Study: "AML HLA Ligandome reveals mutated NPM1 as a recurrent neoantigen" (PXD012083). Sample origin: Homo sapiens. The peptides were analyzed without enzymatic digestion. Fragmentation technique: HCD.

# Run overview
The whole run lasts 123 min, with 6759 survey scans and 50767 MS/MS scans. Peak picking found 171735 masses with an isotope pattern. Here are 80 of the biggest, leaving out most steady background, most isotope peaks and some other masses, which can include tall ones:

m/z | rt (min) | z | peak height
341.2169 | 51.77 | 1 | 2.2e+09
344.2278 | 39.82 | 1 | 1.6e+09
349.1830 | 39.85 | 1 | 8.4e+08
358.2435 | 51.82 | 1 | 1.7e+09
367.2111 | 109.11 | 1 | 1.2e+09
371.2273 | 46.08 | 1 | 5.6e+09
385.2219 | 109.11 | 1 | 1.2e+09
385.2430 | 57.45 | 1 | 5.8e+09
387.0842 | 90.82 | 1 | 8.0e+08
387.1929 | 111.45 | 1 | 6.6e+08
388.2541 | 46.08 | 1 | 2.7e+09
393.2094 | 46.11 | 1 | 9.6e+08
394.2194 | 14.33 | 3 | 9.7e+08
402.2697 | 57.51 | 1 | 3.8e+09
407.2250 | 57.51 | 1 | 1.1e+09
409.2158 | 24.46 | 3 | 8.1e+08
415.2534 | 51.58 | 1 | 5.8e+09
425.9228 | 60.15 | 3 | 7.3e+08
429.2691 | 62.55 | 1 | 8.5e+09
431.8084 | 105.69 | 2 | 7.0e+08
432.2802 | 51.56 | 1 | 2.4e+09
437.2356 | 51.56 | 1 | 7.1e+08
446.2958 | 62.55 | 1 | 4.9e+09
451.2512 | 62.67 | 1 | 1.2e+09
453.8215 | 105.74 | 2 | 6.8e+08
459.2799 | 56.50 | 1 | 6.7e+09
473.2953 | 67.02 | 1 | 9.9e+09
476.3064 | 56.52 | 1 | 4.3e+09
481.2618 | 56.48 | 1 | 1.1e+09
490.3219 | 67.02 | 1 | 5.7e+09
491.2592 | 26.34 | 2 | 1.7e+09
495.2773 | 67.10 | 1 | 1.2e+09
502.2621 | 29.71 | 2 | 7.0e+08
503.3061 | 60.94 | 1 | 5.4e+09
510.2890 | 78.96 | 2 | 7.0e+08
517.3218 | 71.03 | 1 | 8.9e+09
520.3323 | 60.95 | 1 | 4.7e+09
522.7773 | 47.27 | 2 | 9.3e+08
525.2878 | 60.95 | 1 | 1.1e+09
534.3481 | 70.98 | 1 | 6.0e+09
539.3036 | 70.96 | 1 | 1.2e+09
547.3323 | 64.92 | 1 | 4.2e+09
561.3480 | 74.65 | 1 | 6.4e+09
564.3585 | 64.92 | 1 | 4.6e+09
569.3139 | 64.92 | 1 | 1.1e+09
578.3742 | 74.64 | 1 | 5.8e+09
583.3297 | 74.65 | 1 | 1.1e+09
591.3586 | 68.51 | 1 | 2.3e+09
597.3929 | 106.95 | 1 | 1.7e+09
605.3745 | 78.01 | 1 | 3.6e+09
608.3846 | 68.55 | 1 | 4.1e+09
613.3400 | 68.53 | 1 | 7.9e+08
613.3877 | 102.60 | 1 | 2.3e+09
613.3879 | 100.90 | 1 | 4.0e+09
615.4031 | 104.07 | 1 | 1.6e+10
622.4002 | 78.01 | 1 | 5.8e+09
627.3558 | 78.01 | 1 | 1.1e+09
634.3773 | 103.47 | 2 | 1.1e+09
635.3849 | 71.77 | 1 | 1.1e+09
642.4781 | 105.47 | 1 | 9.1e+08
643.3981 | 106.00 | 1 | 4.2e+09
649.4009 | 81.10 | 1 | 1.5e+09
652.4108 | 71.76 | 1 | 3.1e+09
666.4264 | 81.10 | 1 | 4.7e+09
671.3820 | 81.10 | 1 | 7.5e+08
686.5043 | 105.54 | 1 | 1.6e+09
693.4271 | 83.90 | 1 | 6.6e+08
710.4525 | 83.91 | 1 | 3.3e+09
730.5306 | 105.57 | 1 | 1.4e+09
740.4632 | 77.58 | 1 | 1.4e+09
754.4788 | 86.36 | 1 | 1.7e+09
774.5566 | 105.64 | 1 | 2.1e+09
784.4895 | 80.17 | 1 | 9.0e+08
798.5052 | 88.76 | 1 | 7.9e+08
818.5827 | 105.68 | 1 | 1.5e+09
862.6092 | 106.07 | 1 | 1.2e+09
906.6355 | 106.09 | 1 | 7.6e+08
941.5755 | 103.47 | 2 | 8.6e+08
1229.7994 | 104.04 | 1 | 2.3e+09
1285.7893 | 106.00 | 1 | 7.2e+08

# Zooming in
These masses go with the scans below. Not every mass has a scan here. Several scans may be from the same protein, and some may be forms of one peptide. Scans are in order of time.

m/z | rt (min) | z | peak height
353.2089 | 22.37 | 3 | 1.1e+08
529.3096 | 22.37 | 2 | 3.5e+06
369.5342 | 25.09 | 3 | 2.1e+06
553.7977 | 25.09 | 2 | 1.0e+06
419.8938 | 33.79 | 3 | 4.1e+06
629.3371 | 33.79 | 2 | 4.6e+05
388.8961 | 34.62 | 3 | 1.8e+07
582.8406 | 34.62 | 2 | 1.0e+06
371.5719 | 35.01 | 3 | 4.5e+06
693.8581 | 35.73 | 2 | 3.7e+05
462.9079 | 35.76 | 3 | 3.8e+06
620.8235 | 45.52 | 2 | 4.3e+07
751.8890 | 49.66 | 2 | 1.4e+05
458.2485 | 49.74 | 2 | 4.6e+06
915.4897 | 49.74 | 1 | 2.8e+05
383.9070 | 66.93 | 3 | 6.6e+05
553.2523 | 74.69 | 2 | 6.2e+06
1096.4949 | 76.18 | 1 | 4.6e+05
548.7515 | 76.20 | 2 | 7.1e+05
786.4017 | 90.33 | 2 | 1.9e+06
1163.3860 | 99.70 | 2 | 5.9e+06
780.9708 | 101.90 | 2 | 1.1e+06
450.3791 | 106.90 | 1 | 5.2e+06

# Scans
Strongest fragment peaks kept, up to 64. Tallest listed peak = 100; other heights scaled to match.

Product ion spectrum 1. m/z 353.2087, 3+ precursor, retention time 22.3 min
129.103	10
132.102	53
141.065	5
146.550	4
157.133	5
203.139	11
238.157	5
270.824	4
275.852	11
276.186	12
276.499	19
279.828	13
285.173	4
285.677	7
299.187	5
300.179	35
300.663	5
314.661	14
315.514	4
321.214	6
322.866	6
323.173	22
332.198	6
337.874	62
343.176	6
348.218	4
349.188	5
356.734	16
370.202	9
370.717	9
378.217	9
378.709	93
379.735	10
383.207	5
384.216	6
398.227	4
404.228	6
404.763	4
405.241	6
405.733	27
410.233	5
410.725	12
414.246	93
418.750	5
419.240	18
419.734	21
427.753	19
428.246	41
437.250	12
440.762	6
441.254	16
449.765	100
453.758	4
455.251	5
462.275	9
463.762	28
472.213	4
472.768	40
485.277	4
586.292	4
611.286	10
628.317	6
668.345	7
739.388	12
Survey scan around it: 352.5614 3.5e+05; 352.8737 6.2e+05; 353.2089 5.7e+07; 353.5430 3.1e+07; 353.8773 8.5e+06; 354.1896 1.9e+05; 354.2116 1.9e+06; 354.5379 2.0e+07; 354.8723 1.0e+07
Fragment annotation:
mz,ion
132.102,y1 +L
203.139,y2 +A
343.176,b3 +ADR
472.213,b4 +E
628.317,b5 +R
314.661,b5^2+
378.709,b6^2+ +K
428.246,b7^2+ +V
463.762,b8^2+ +A
485.277,y8-NH3^2+
611.286,b5-NH3
739.388,b6-NH3
419.240,b7-H2O^2+
419.734,b7-NH3^2+
455.251,b8-NH3^2+
414.246,int ERK
Potential peptides: {"ADRERKVAL": "99%"}
Protein: Leukocyte receptor cluster member 8 (LENG8, Q96PV6)

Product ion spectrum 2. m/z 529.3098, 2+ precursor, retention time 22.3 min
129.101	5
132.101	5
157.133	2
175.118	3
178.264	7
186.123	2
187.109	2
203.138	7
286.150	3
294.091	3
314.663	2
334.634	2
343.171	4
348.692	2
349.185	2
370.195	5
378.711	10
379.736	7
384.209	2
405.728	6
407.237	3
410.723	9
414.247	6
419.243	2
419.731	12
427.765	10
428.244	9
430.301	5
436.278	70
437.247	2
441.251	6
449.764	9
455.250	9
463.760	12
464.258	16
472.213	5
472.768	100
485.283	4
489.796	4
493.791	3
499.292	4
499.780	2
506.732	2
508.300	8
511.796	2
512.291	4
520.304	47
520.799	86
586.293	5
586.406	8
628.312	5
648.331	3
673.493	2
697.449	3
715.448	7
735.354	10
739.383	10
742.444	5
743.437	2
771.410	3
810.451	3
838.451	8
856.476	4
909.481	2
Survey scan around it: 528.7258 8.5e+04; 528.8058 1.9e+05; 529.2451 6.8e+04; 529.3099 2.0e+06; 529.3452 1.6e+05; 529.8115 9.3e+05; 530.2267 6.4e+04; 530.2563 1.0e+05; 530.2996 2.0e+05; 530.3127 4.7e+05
Same neutral mass as scan 1, at another charge and at about the same time. Recurring here: scan 1's b4, b5, b5^2+, b6^2+, b7^2+, b8^2+, y1 and y2.
Fragment annotation:
mz,ion
132.101,y1 +L
203.138,y2 +A
430.301,y4 +KV
586.406,y5 +R
715.448,y6 +E
436.278,y7^2+ +R
493.791,y8^2+ +D
343.171,b3 +ADR
472.213,b4 +E
628.312,b5 +R
314.663,b5^2+
378.711,b6^2+ +K
428.244,b7^2+ +V
463.760,b8^2+ +A
427.765,y7-NH3^2+
485.283,y8-NH3^2+
739.383,b6-NH3
370.195,b6-NH3^2+
838.451,b7-NH3
419.243,b7-H2O^2+
419.731,b7-NH3^2+
909.481,b8-NH3
455.250,b8-NH3^2+
520.304,prec-H2O^2+
520.799,prec-NH3^2+
286.150,int RE
414.247,int ERK
Potential peptides: {"ADRERKVAL": "99%"}
Protein: Leukocyte receptor cluster member 8 (LENG8, Q96PV6)

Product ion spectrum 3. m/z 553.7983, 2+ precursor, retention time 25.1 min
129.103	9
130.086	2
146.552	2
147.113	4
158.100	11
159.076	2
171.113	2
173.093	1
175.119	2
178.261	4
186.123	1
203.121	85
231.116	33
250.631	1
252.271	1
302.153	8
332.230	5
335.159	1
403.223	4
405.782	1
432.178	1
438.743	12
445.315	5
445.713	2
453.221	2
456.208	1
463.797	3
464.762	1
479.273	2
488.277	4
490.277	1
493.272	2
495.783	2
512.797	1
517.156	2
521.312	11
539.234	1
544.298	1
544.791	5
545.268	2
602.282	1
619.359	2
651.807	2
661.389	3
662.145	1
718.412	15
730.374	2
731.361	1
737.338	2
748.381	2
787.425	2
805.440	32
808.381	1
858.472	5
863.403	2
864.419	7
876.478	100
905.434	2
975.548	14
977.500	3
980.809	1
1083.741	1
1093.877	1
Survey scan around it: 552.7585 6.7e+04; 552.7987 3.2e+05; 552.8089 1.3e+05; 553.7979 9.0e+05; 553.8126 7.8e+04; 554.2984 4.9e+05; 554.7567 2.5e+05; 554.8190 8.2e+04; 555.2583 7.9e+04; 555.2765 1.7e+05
Fragment annotation:
mz,ion
147.113,y1 +K
332.230,y3 +GK
445.315,y4 +L
661.389,y6 +SE
718.412,y7 +G
805.440,y8 +S
403.223,y8^2+
876.478,y9 +A
438.743,y9^2+
975.548,y10 +V
488.277,y10^2+
231.116,b2 +MV
302.153,b3 +A
129.103,y1-H2O
130.086,y1-NH3
787.425,y8-H2O
858.472,y9-H2O
479.273,y10-H2O^2+
203.121,a2
544.791,prec-H2O^2+
159.076,int AS
171.113,int VA
186.123,int GK
Potential peptides: {"MVASGSELGKK": "99%"}
Protein: Adenylate kinase 2, mitochondrial (AK2, P54819)

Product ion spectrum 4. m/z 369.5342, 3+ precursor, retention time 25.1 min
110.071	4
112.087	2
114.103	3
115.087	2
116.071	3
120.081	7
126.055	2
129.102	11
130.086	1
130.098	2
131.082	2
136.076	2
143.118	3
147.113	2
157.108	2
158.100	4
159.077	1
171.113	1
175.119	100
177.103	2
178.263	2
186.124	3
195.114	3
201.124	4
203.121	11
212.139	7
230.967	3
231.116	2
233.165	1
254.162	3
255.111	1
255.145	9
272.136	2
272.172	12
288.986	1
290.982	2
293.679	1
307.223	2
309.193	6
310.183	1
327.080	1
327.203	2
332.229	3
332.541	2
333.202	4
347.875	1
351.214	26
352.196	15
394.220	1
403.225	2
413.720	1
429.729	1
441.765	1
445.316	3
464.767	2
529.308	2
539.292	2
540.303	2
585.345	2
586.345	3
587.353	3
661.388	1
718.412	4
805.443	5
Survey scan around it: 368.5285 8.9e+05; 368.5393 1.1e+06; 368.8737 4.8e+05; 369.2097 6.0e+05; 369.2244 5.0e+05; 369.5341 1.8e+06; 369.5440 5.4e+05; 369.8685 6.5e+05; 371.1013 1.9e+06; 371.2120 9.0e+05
The same neutral mass as scan 3, at another charge and at about the same time. Shared peaks include scan 3's b2, y1, y3, y4, y6, y7, y8 and y8^2+.
Fragment annotation:
mz,ion
147.113,y1 +K
332.229,y3 +GK
445.316,y4 +L
661.388,y6 +SE
718.412,y7 +G
805.443,y8 +S
403.225,y8^2+
231.116,b2 +MV
129.102,y1-H2O
130.086,y1-NH3
394.220,y8-H2O^2+
203.121,a2
Potential peptides: {"MVASGSELGKK": "90%"}
Protein: Adenylate kinase 2, mitochondrial (AK2, P54819)

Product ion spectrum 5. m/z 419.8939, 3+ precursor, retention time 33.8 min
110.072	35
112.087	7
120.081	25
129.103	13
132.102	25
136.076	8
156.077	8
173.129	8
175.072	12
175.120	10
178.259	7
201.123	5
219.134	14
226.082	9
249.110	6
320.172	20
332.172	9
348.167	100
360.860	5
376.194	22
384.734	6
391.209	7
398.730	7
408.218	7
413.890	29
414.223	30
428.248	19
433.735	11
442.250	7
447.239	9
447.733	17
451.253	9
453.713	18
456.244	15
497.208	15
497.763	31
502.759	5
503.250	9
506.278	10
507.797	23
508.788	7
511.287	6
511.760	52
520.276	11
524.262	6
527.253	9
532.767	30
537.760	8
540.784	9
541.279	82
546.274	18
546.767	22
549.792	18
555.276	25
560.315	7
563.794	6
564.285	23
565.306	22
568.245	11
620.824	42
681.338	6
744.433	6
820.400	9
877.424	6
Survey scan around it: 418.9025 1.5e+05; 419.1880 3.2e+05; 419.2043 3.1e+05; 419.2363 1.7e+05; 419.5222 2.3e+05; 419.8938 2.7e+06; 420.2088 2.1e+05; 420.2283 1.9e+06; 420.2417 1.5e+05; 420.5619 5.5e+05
Fragment annotation:
mz,ion
132.102,y1 +L
219.134,y2 +S
560.315,y5 +RGQ
744.433,y7 +AL
507.797,y9^2+ +NR
565.306,y10^2+ +D
456.244,b8^2+
520.276,b9^2+ +Q
563.794,b10^2+ +S
201.123,y2-H2O
226.082,b2-H2O
497.208,b4-NH3
249.110,b4-NH3^2+
568.245,b5-NH3
681.338,b6-NH3
447.239,b8-H2O^2+
447.733,b8-NH3^2+
511.760,b9-NH3^2+
555.276,b10-NH3^2+
413.890,prec-H2O^3+
414.223,prec-NH3^3+
112.087,imm. R-NH3
Potential peptides: {"QDNRALRGQSL": "99%"}
Protein: Histone-lysine N-methyltransferase, H3 lysine-79 specific (DOT1L, Q8TEK3)

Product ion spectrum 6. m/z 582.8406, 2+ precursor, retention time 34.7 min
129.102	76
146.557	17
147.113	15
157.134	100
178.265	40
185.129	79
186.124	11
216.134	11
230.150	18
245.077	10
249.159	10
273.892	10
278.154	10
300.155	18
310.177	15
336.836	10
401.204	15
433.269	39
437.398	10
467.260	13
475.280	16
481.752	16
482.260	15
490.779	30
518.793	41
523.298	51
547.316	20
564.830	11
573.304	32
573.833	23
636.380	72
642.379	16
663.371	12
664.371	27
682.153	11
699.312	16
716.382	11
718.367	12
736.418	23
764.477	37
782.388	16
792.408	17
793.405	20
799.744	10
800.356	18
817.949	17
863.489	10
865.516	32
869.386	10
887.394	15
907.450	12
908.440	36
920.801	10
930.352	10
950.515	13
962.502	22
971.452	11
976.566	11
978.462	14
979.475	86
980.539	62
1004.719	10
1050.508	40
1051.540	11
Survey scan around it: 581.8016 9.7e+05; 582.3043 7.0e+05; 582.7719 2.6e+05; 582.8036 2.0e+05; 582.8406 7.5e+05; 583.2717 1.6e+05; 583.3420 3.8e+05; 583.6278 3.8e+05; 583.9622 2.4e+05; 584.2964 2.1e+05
Fragment annotation:
mz,ion
147.113,y1 +K
310.177,y2 +Y
523.298,y4 +GR
636.380,y5 +I
764.477,y6 +K
865.516,y7 +T
433.269,y7^2+
980.539,y8 +D
490.779,y8^2+
547.316,y9^2+ +L
185.129,b2 +AL
300.155,b3 +D
401.204,b4 +T
642.379,b6 +KI
129.102,y1-H2O
482.260,y8-NH3^2+
157.134,a2
573.833,prec-H2O^2+
230.150,int TK
Potential peptides: {"ALDTKIGRYK": "99%"}
Protein: SWI/SNF-related matrix-associated actin-dependent regulator of chromatin subfamily A member 5 (SMARCA5, O60264)

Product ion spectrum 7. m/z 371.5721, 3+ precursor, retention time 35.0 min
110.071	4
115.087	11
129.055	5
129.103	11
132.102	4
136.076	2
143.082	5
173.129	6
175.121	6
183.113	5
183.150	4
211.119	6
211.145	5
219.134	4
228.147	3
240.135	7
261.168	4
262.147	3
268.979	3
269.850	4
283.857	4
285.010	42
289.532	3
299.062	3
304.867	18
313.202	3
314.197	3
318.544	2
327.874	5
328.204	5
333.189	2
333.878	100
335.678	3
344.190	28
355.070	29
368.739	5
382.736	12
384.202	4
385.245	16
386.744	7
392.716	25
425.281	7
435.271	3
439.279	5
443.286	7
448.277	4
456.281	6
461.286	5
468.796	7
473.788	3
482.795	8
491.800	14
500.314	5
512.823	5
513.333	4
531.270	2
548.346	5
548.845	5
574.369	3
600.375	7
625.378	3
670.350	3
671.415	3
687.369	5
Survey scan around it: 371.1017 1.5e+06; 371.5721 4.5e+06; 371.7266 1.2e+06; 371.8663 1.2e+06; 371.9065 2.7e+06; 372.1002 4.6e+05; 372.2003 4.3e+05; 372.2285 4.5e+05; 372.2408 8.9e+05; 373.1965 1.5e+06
Fragment annotation:
mz,ion
132.102,y1 +I
219.134,y2 +S
386.744,y6^2+
443.286,y7^2+ +I
228.147,b2 +AR
313.202,b5^2+ +IQR
314.197,y5-NH3^2+
512.823,y8-NH3^2+
211.119,b2-NH3
382.736,b6-NH3^2+
439.279,b7-NH3^2+
482.795,b8-NH3^2+
Potential peptides: {"ARIQRRISI": "90%"}
Protein: SWI/SNF-related matrix-associated actin-dependent regulator of chromatin subfamily A member 5 (SMARCA5, O60264) (or a close relative)

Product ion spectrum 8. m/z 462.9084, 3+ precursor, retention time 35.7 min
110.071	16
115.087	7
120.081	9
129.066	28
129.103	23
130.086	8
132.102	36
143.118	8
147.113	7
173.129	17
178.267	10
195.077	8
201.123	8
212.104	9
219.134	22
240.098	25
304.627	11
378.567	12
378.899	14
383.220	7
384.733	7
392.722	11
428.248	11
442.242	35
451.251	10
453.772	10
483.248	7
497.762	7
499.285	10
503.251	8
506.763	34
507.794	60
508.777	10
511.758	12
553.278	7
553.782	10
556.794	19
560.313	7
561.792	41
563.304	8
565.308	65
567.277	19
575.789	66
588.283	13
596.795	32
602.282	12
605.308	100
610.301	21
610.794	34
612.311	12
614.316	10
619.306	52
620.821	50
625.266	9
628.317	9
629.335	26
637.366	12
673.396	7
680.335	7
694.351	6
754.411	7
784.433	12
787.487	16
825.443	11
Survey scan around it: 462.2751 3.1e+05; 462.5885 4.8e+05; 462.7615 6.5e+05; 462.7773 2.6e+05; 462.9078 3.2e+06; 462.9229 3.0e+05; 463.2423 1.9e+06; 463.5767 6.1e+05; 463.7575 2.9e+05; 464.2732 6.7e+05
Relative to scan 5, the neutral mass is about 129.04 Da heavier. Shared peaks include that scan's y1, y2, y5, y9^2+ and y10^2+. Shifted by that mass, divided by the ion's charge: scan 5's b10^2+ to 628.317 (b11^2+ here).
Fragment annotation:
mz,ion
132.102,y1 +L
219.134,y2 +S
560.313,y5 +RGQ
673.396,y6 +L
507.794,y9^2+ +NRA
565.308,y10^2+ +D
629.335,y11^2+ +Q
628.317,b11^2+
201.123,y2-H2O
499.285,y9-NH3^2+
556.794,y10-NH3^2+
620.821,y11-NH3^2+
240.098,b2-H2O
625.266,b5-H2O
483.248,b8-H2O^2+
511.758,b9-H2O^2+
575.789,b10-H2O^2+
619.306,b11-H2O^2+
Potential peptides: {"EQDNRALRGQSL": "99%"}
Protein: Histone-lysine N-methyltransferase, H3 lysine-79 specific (DOT1L, Q8TEK3)

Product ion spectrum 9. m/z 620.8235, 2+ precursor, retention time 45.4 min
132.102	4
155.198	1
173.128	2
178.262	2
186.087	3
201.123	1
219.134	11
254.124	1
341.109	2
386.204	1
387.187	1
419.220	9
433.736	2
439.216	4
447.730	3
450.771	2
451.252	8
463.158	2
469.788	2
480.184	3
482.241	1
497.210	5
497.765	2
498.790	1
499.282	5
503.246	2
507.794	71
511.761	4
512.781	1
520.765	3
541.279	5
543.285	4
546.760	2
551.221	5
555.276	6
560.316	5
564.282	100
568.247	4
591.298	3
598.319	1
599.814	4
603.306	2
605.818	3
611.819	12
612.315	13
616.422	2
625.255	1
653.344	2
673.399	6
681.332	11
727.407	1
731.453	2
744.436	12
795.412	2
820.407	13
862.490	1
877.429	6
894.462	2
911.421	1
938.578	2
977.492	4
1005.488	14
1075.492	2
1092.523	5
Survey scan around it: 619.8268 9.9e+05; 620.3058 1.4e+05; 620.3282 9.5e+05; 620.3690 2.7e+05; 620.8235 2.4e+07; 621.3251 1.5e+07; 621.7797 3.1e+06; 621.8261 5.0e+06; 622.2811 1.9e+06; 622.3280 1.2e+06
Compared with scan 5, this peptide measures about 17.03 Da lighter. Recurring here: scan 5's y1, y2, y5, y7 and y9^2+. Shifted by that mass, divided by the ion's charge: scan 5's b8^2+ to 447.730, b9^2+ to 511.761, b10^2+ to 555.276.
Fragment annotation:
mz,ion
132.102,y1 +L
219.134,y2 +S
560.316,y5 +RGQ
673.399,y6 +L
744.436,y7 +A
450.771,y8^2+ +R
507.794,y9^2+ +N
341.109,b3 +[-17.0265]-QDN
497.210,b4 +R
568.247,b5 +A
681.332,b6 +L
419.220,b7^2+ +R
894.462,b8 +G
447.730,b8^2+
511.761,b9^2+ +Q
555.276,b10^2+ +S
201.123,y2-H2O
386.204,y4-H2O
387.187,y4-NH3
543.285,y5-NH3
727.407,y7-NH3
498.790,y9-H2O^2+
499.282,y9-NH3^2+
480.184,b4-NH3
551.221,b5-NH3
820.407,b7-NH3
877.429,b8-NH3
439.216,b8-NH3^2+
1005.488,b9-NH3
503.246,b9-NH3^2+
1092.523,b10-NH3
546.760,b10-NH3^2+
611.819,prec-H2O^2+
612.315,prec-NH3^2+
186.087,int GQ
Potential peptides: {"[-17.0265]-QDNRALRGQSL": "99%"}
Protein: Histone-lysine N-methyltransferase, H3 lysine-79 specific (DOT1L, Q8TEK3)

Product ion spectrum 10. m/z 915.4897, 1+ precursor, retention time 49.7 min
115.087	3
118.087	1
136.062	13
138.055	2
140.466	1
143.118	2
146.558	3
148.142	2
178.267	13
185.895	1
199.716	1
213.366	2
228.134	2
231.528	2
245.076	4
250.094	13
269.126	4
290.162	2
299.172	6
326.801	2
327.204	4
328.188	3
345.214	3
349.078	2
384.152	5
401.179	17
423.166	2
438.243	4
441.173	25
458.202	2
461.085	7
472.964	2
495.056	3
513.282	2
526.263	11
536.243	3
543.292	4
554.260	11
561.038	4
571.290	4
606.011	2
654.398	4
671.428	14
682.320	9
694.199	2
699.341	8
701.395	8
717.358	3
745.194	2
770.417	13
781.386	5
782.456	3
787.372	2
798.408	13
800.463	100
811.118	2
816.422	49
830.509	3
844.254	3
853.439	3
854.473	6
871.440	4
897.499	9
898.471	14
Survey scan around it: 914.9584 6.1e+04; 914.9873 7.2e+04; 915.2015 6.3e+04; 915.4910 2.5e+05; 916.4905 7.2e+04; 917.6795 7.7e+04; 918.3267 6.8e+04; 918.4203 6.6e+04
Fragment annotation:
mz,ion
118.087,y1 +V
345.214,y3 +QV
671.428,y6 +RGI
800.463,y7 +E
245.076,b2 +DE
401.179,b3 +R
458.202,b4 +G
571.290,b5 +I
699.341,b6 +Q
798.408,b7 +V
327.204,y3-H2O
654.398,y6-NH3
782.456,y7-H2O
441.173,b4-NH3
554.260,b5-NH3
682.320,b6-NH3
781.386,b7-NH3
543.292,a5
770.417,a7
898.471,prec-NH3
228.134,int QV
299.172,int GIQ
Potential peptides: {"DERGIQVV": "99%"}
Protein: Replication factor C subunit 4 (RFC4, P35249)

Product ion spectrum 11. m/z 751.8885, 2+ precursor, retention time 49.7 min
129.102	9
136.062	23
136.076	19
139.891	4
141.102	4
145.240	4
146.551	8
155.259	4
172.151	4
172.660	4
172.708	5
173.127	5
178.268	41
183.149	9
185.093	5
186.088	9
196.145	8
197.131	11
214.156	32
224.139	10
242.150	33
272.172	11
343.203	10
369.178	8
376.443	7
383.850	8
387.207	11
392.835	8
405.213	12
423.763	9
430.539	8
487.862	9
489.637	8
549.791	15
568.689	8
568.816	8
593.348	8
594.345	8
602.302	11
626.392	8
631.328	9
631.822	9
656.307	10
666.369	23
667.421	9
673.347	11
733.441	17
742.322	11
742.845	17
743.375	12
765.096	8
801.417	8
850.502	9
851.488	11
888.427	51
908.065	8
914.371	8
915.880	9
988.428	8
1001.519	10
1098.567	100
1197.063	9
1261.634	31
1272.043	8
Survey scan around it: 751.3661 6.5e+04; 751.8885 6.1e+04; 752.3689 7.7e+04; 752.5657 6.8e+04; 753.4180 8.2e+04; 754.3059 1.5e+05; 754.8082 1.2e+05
Fragment annotation:
mz,ion
602.302,y5
673.347,y6 +A
888.427,y8 +SQ
1001.519,y9 +I
1098.567,y10 +P
549.791,y10^2+
1261.634,y11 +Y
631.328,y11^2+
242.150,b2 +QI
405.213,b3 +Y
656.307,y6-NH3
224.139,b2-H2O
387.207,b3-H2O
214.156,a2
743.375,prec-NH3^2+
186.088,int AN
136.076,imm. Y
Potential peptides: {"QIYPISQANANQR": "99%"}
Protein: Pre-mRNA-splicing factor ATP-dependent RNA helicase PRP16 (DHX38, Q92620)

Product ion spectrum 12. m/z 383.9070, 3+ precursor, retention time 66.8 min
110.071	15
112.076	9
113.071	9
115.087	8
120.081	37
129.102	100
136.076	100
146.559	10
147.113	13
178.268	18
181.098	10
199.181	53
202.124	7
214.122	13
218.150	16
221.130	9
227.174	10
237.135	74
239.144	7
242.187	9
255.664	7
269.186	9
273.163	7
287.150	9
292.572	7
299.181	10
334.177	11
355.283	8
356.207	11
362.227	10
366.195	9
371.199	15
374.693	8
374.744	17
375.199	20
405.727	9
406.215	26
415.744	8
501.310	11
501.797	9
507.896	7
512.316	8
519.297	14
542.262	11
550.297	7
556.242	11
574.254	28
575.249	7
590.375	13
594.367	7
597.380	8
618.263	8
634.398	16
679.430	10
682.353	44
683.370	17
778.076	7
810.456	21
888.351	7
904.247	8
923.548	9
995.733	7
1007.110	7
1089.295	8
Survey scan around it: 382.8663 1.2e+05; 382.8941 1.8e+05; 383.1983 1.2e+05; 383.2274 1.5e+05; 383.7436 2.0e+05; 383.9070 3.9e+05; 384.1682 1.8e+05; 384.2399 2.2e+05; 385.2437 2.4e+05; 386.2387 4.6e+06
Fragment annotation:
mz,ion
147.113,y1 +K
218.150,y2 +A
406.215,y4 +GM
519.297,y5 +I
682.353,y6 +Y
810.456,y7 +K
405.727,y7^2+
923.548,y8 +L
227.174,b2 +II
129.102,y1-H2O
199.181,a2
334.177,int YIG
136.076,imm. Y
Potential peptides: {"IILKYIGMAK": "99%"}
Protein: ADP-ribosylation factor-like protein 6-interacting protein 1 (ARL6IP1, Q15041)

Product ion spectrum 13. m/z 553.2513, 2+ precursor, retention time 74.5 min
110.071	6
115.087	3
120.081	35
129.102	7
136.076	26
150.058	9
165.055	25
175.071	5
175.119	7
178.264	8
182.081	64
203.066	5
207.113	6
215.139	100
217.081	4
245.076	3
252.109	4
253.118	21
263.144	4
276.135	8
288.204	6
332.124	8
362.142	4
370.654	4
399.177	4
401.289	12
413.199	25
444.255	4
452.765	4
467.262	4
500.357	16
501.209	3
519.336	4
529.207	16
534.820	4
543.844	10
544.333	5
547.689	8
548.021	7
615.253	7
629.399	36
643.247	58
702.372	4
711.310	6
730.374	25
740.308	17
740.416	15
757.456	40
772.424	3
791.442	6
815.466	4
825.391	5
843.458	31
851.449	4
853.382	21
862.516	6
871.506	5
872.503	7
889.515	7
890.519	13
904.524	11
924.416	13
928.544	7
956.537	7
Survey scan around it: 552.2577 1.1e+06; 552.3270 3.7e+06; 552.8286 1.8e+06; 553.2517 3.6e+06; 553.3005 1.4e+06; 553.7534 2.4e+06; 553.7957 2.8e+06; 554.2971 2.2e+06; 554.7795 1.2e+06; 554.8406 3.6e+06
Fragment annotation:
mz,ion
182.081,y1 +Y
253.118,y2 +A
245.076,b2 +DE
529.207,b4 +FH
643.247,b5 +N
740.308,b6 +P
370.654,b6^2+
853.382,b7 +L
924.416,b8 +A
362.142,b6-NH3^2+
217.081,a2
501.209,a4
615.253,a5
825.391,a7
399.177,int FHN
110.071,imm. H
120.081,imm. F
136.076,imm. Y
Potential peptides: {"DEFHNPLAY": "99%"}
Protein: Pre-mRNA-splicing factor ATP-dependent RNA helicase PRP16 (DHX38, Q92620)
Probably co-isolated: DSFQEVILR/2 at m/z 553.80, with y1 175.119, b2 203.066, y2 288.204, y3 401.289, y4 500.357, y5 629.399, y6 757.456, y7 904.524

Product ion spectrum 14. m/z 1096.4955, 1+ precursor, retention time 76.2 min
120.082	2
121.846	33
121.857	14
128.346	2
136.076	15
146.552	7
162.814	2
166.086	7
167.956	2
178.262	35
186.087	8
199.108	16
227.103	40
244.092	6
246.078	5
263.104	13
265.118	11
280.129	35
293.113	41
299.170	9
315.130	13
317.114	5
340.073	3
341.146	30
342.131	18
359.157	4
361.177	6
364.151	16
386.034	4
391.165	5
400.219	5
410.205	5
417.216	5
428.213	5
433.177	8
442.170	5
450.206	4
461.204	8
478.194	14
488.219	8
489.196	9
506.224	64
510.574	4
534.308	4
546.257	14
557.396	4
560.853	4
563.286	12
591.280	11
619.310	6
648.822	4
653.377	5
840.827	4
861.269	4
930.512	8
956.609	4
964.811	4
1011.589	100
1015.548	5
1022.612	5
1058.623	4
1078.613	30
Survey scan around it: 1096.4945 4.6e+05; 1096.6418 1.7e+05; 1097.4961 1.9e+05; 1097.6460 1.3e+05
Fragment annotation:
mz,ion
166.086,y1 +F
280.129,y2 +N
506.224,y4 +PE
619.310,y5 +L
293.113,b2 +YE
364.151,b3 +A
478.194,b4 +N
591.280,b5 +L
391.165,y3-H2O
488.219,y4-H2O
489.196,y4-NH3
265.118,a2
563.286,a5
299.170,int ANL
315.130,int EAN
341.146,int PEN
428.213,int EANL
120.082,imm. F
136.076,imm. Y
Potential peptides: {"YEANLPENF": "99%"}
Protein: Stromal membrane-associated protein 1 (SMAP1, Q8IYB5)

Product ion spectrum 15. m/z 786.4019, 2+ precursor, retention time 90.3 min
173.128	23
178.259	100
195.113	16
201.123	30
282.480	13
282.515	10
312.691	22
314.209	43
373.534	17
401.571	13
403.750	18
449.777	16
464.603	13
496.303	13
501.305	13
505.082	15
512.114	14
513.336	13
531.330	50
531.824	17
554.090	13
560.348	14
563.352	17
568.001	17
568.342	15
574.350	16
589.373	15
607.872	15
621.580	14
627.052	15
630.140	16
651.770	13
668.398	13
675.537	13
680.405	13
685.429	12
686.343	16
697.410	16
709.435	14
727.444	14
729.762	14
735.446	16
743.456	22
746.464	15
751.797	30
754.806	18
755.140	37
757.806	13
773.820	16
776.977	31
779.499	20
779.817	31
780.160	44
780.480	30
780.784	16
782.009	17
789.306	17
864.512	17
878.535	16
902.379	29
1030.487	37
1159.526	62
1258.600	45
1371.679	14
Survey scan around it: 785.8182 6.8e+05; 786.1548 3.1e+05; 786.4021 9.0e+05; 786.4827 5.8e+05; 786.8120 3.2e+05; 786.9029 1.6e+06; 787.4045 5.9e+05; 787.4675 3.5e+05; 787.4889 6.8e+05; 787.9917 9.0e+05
Fragment annotation: -
Potential peptides: unassigned

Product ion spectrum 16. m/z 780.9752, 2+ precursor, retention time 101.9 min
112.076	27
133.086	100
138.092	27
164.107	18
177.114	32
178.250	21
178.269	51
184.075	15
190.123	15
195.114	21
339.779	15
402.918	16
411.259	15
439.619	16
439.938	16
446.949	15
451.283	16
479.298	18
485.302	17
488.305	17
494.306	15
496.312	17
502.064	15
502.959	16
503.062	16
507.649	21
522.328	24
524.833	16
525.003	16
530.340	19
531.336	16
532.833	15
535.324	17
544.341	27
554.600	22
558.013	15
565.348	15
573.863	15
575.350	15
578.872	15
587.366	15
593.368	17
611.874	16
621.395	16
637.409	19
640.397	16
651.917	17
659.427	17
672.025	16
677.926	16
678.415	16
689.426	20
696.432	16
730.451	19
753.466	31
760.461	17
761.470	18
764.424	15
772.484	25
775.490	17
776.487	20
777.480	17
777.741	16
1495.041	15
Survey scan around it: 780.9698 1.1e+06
Fragment annotation: -
Potential peptides: not identified

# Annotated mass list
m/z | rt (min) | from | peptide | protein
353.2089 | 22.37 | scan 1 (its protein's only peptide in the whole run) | ADRERKVAL | LENG8 (rests on one peptide)
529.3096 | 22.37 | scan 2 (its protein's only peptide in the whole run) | ADRERKVAL | LENG8 (rests on one peptide)
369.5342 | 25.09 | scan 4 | MVASGSELGKK | AK2
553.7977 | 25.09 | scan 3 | MVASGSELGKK | AK2
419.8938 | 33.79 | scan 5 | QDNRALRGQSL | DOT1L
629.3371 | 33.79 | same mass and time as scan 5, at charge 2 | QDNRALRGQSL | DOT1L
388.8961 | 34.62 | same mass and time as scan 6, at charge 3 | ALDTKIGRYK | SMARCA5
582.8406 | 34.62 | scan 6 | ALDTKIGRYK | SMARCA5
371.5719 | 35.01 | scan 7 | ARIQRRISI | SMARCA5 (or a close relative)
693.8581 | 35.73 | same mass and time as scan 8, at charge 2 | EQDNRALRGQSL | DOT1L
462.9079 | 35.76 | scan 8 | EQDNRALRGQSL | DOT1L
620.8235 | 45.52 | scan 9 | [-17.0265]-QDNRALRGQSL | DOT1L
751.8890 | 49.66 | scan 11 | QIYPISQANANQR | DHX38
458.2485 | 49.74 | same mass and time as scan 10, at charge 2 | DERGIQVV | RFC4
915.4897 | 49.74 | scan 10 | DERGIQVV | RFC4
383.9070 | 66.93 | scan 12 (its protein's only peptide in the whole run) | IILKYIGMAK | ARL6IP1 (rests on one peptide)
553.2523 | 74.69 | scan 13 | DEFHNPLAY | DHX38
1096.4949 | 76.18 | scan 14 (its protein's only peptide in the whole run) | YEANLPENF | SMAP1 (rests on one peptide)
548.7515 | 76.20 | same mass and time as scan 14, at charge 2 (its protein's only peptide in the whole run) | YEANLPENF | SMAP1 (rests on one peptide)
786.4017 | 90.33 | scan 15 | unlabelled | -
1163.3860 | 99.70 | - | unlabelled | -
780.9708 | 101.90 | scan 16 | unlabelled | -
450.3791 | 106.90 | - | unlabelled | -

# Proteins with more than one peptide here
- Scans 5, 8 and 9: 2 peptides of Histone-lysine N-methyltransferase, H3 lysine-79 specific (DOT1L, Q8TEK3). These scans cover residues 586-597 of its 1537 residues.
- Scans 6 and 7: 2 peptides of SWI/SNF-related matrix-associated actin-dependent regulator of chromatin subfamily A member 5 (SMARCA5, O60264). These scans cover residues 909-917 and 920-929 of its 1052 residues. 1 of the peptides could also come from a close relative.
- Scans 11 and 13: 2 peptides of Pre-mRNA-splicing factor ATP-dependent RNA helicase PRP16 (DHX38, Q92620). These scans cover residues 334-342 and 841-853 of its 1227 residues.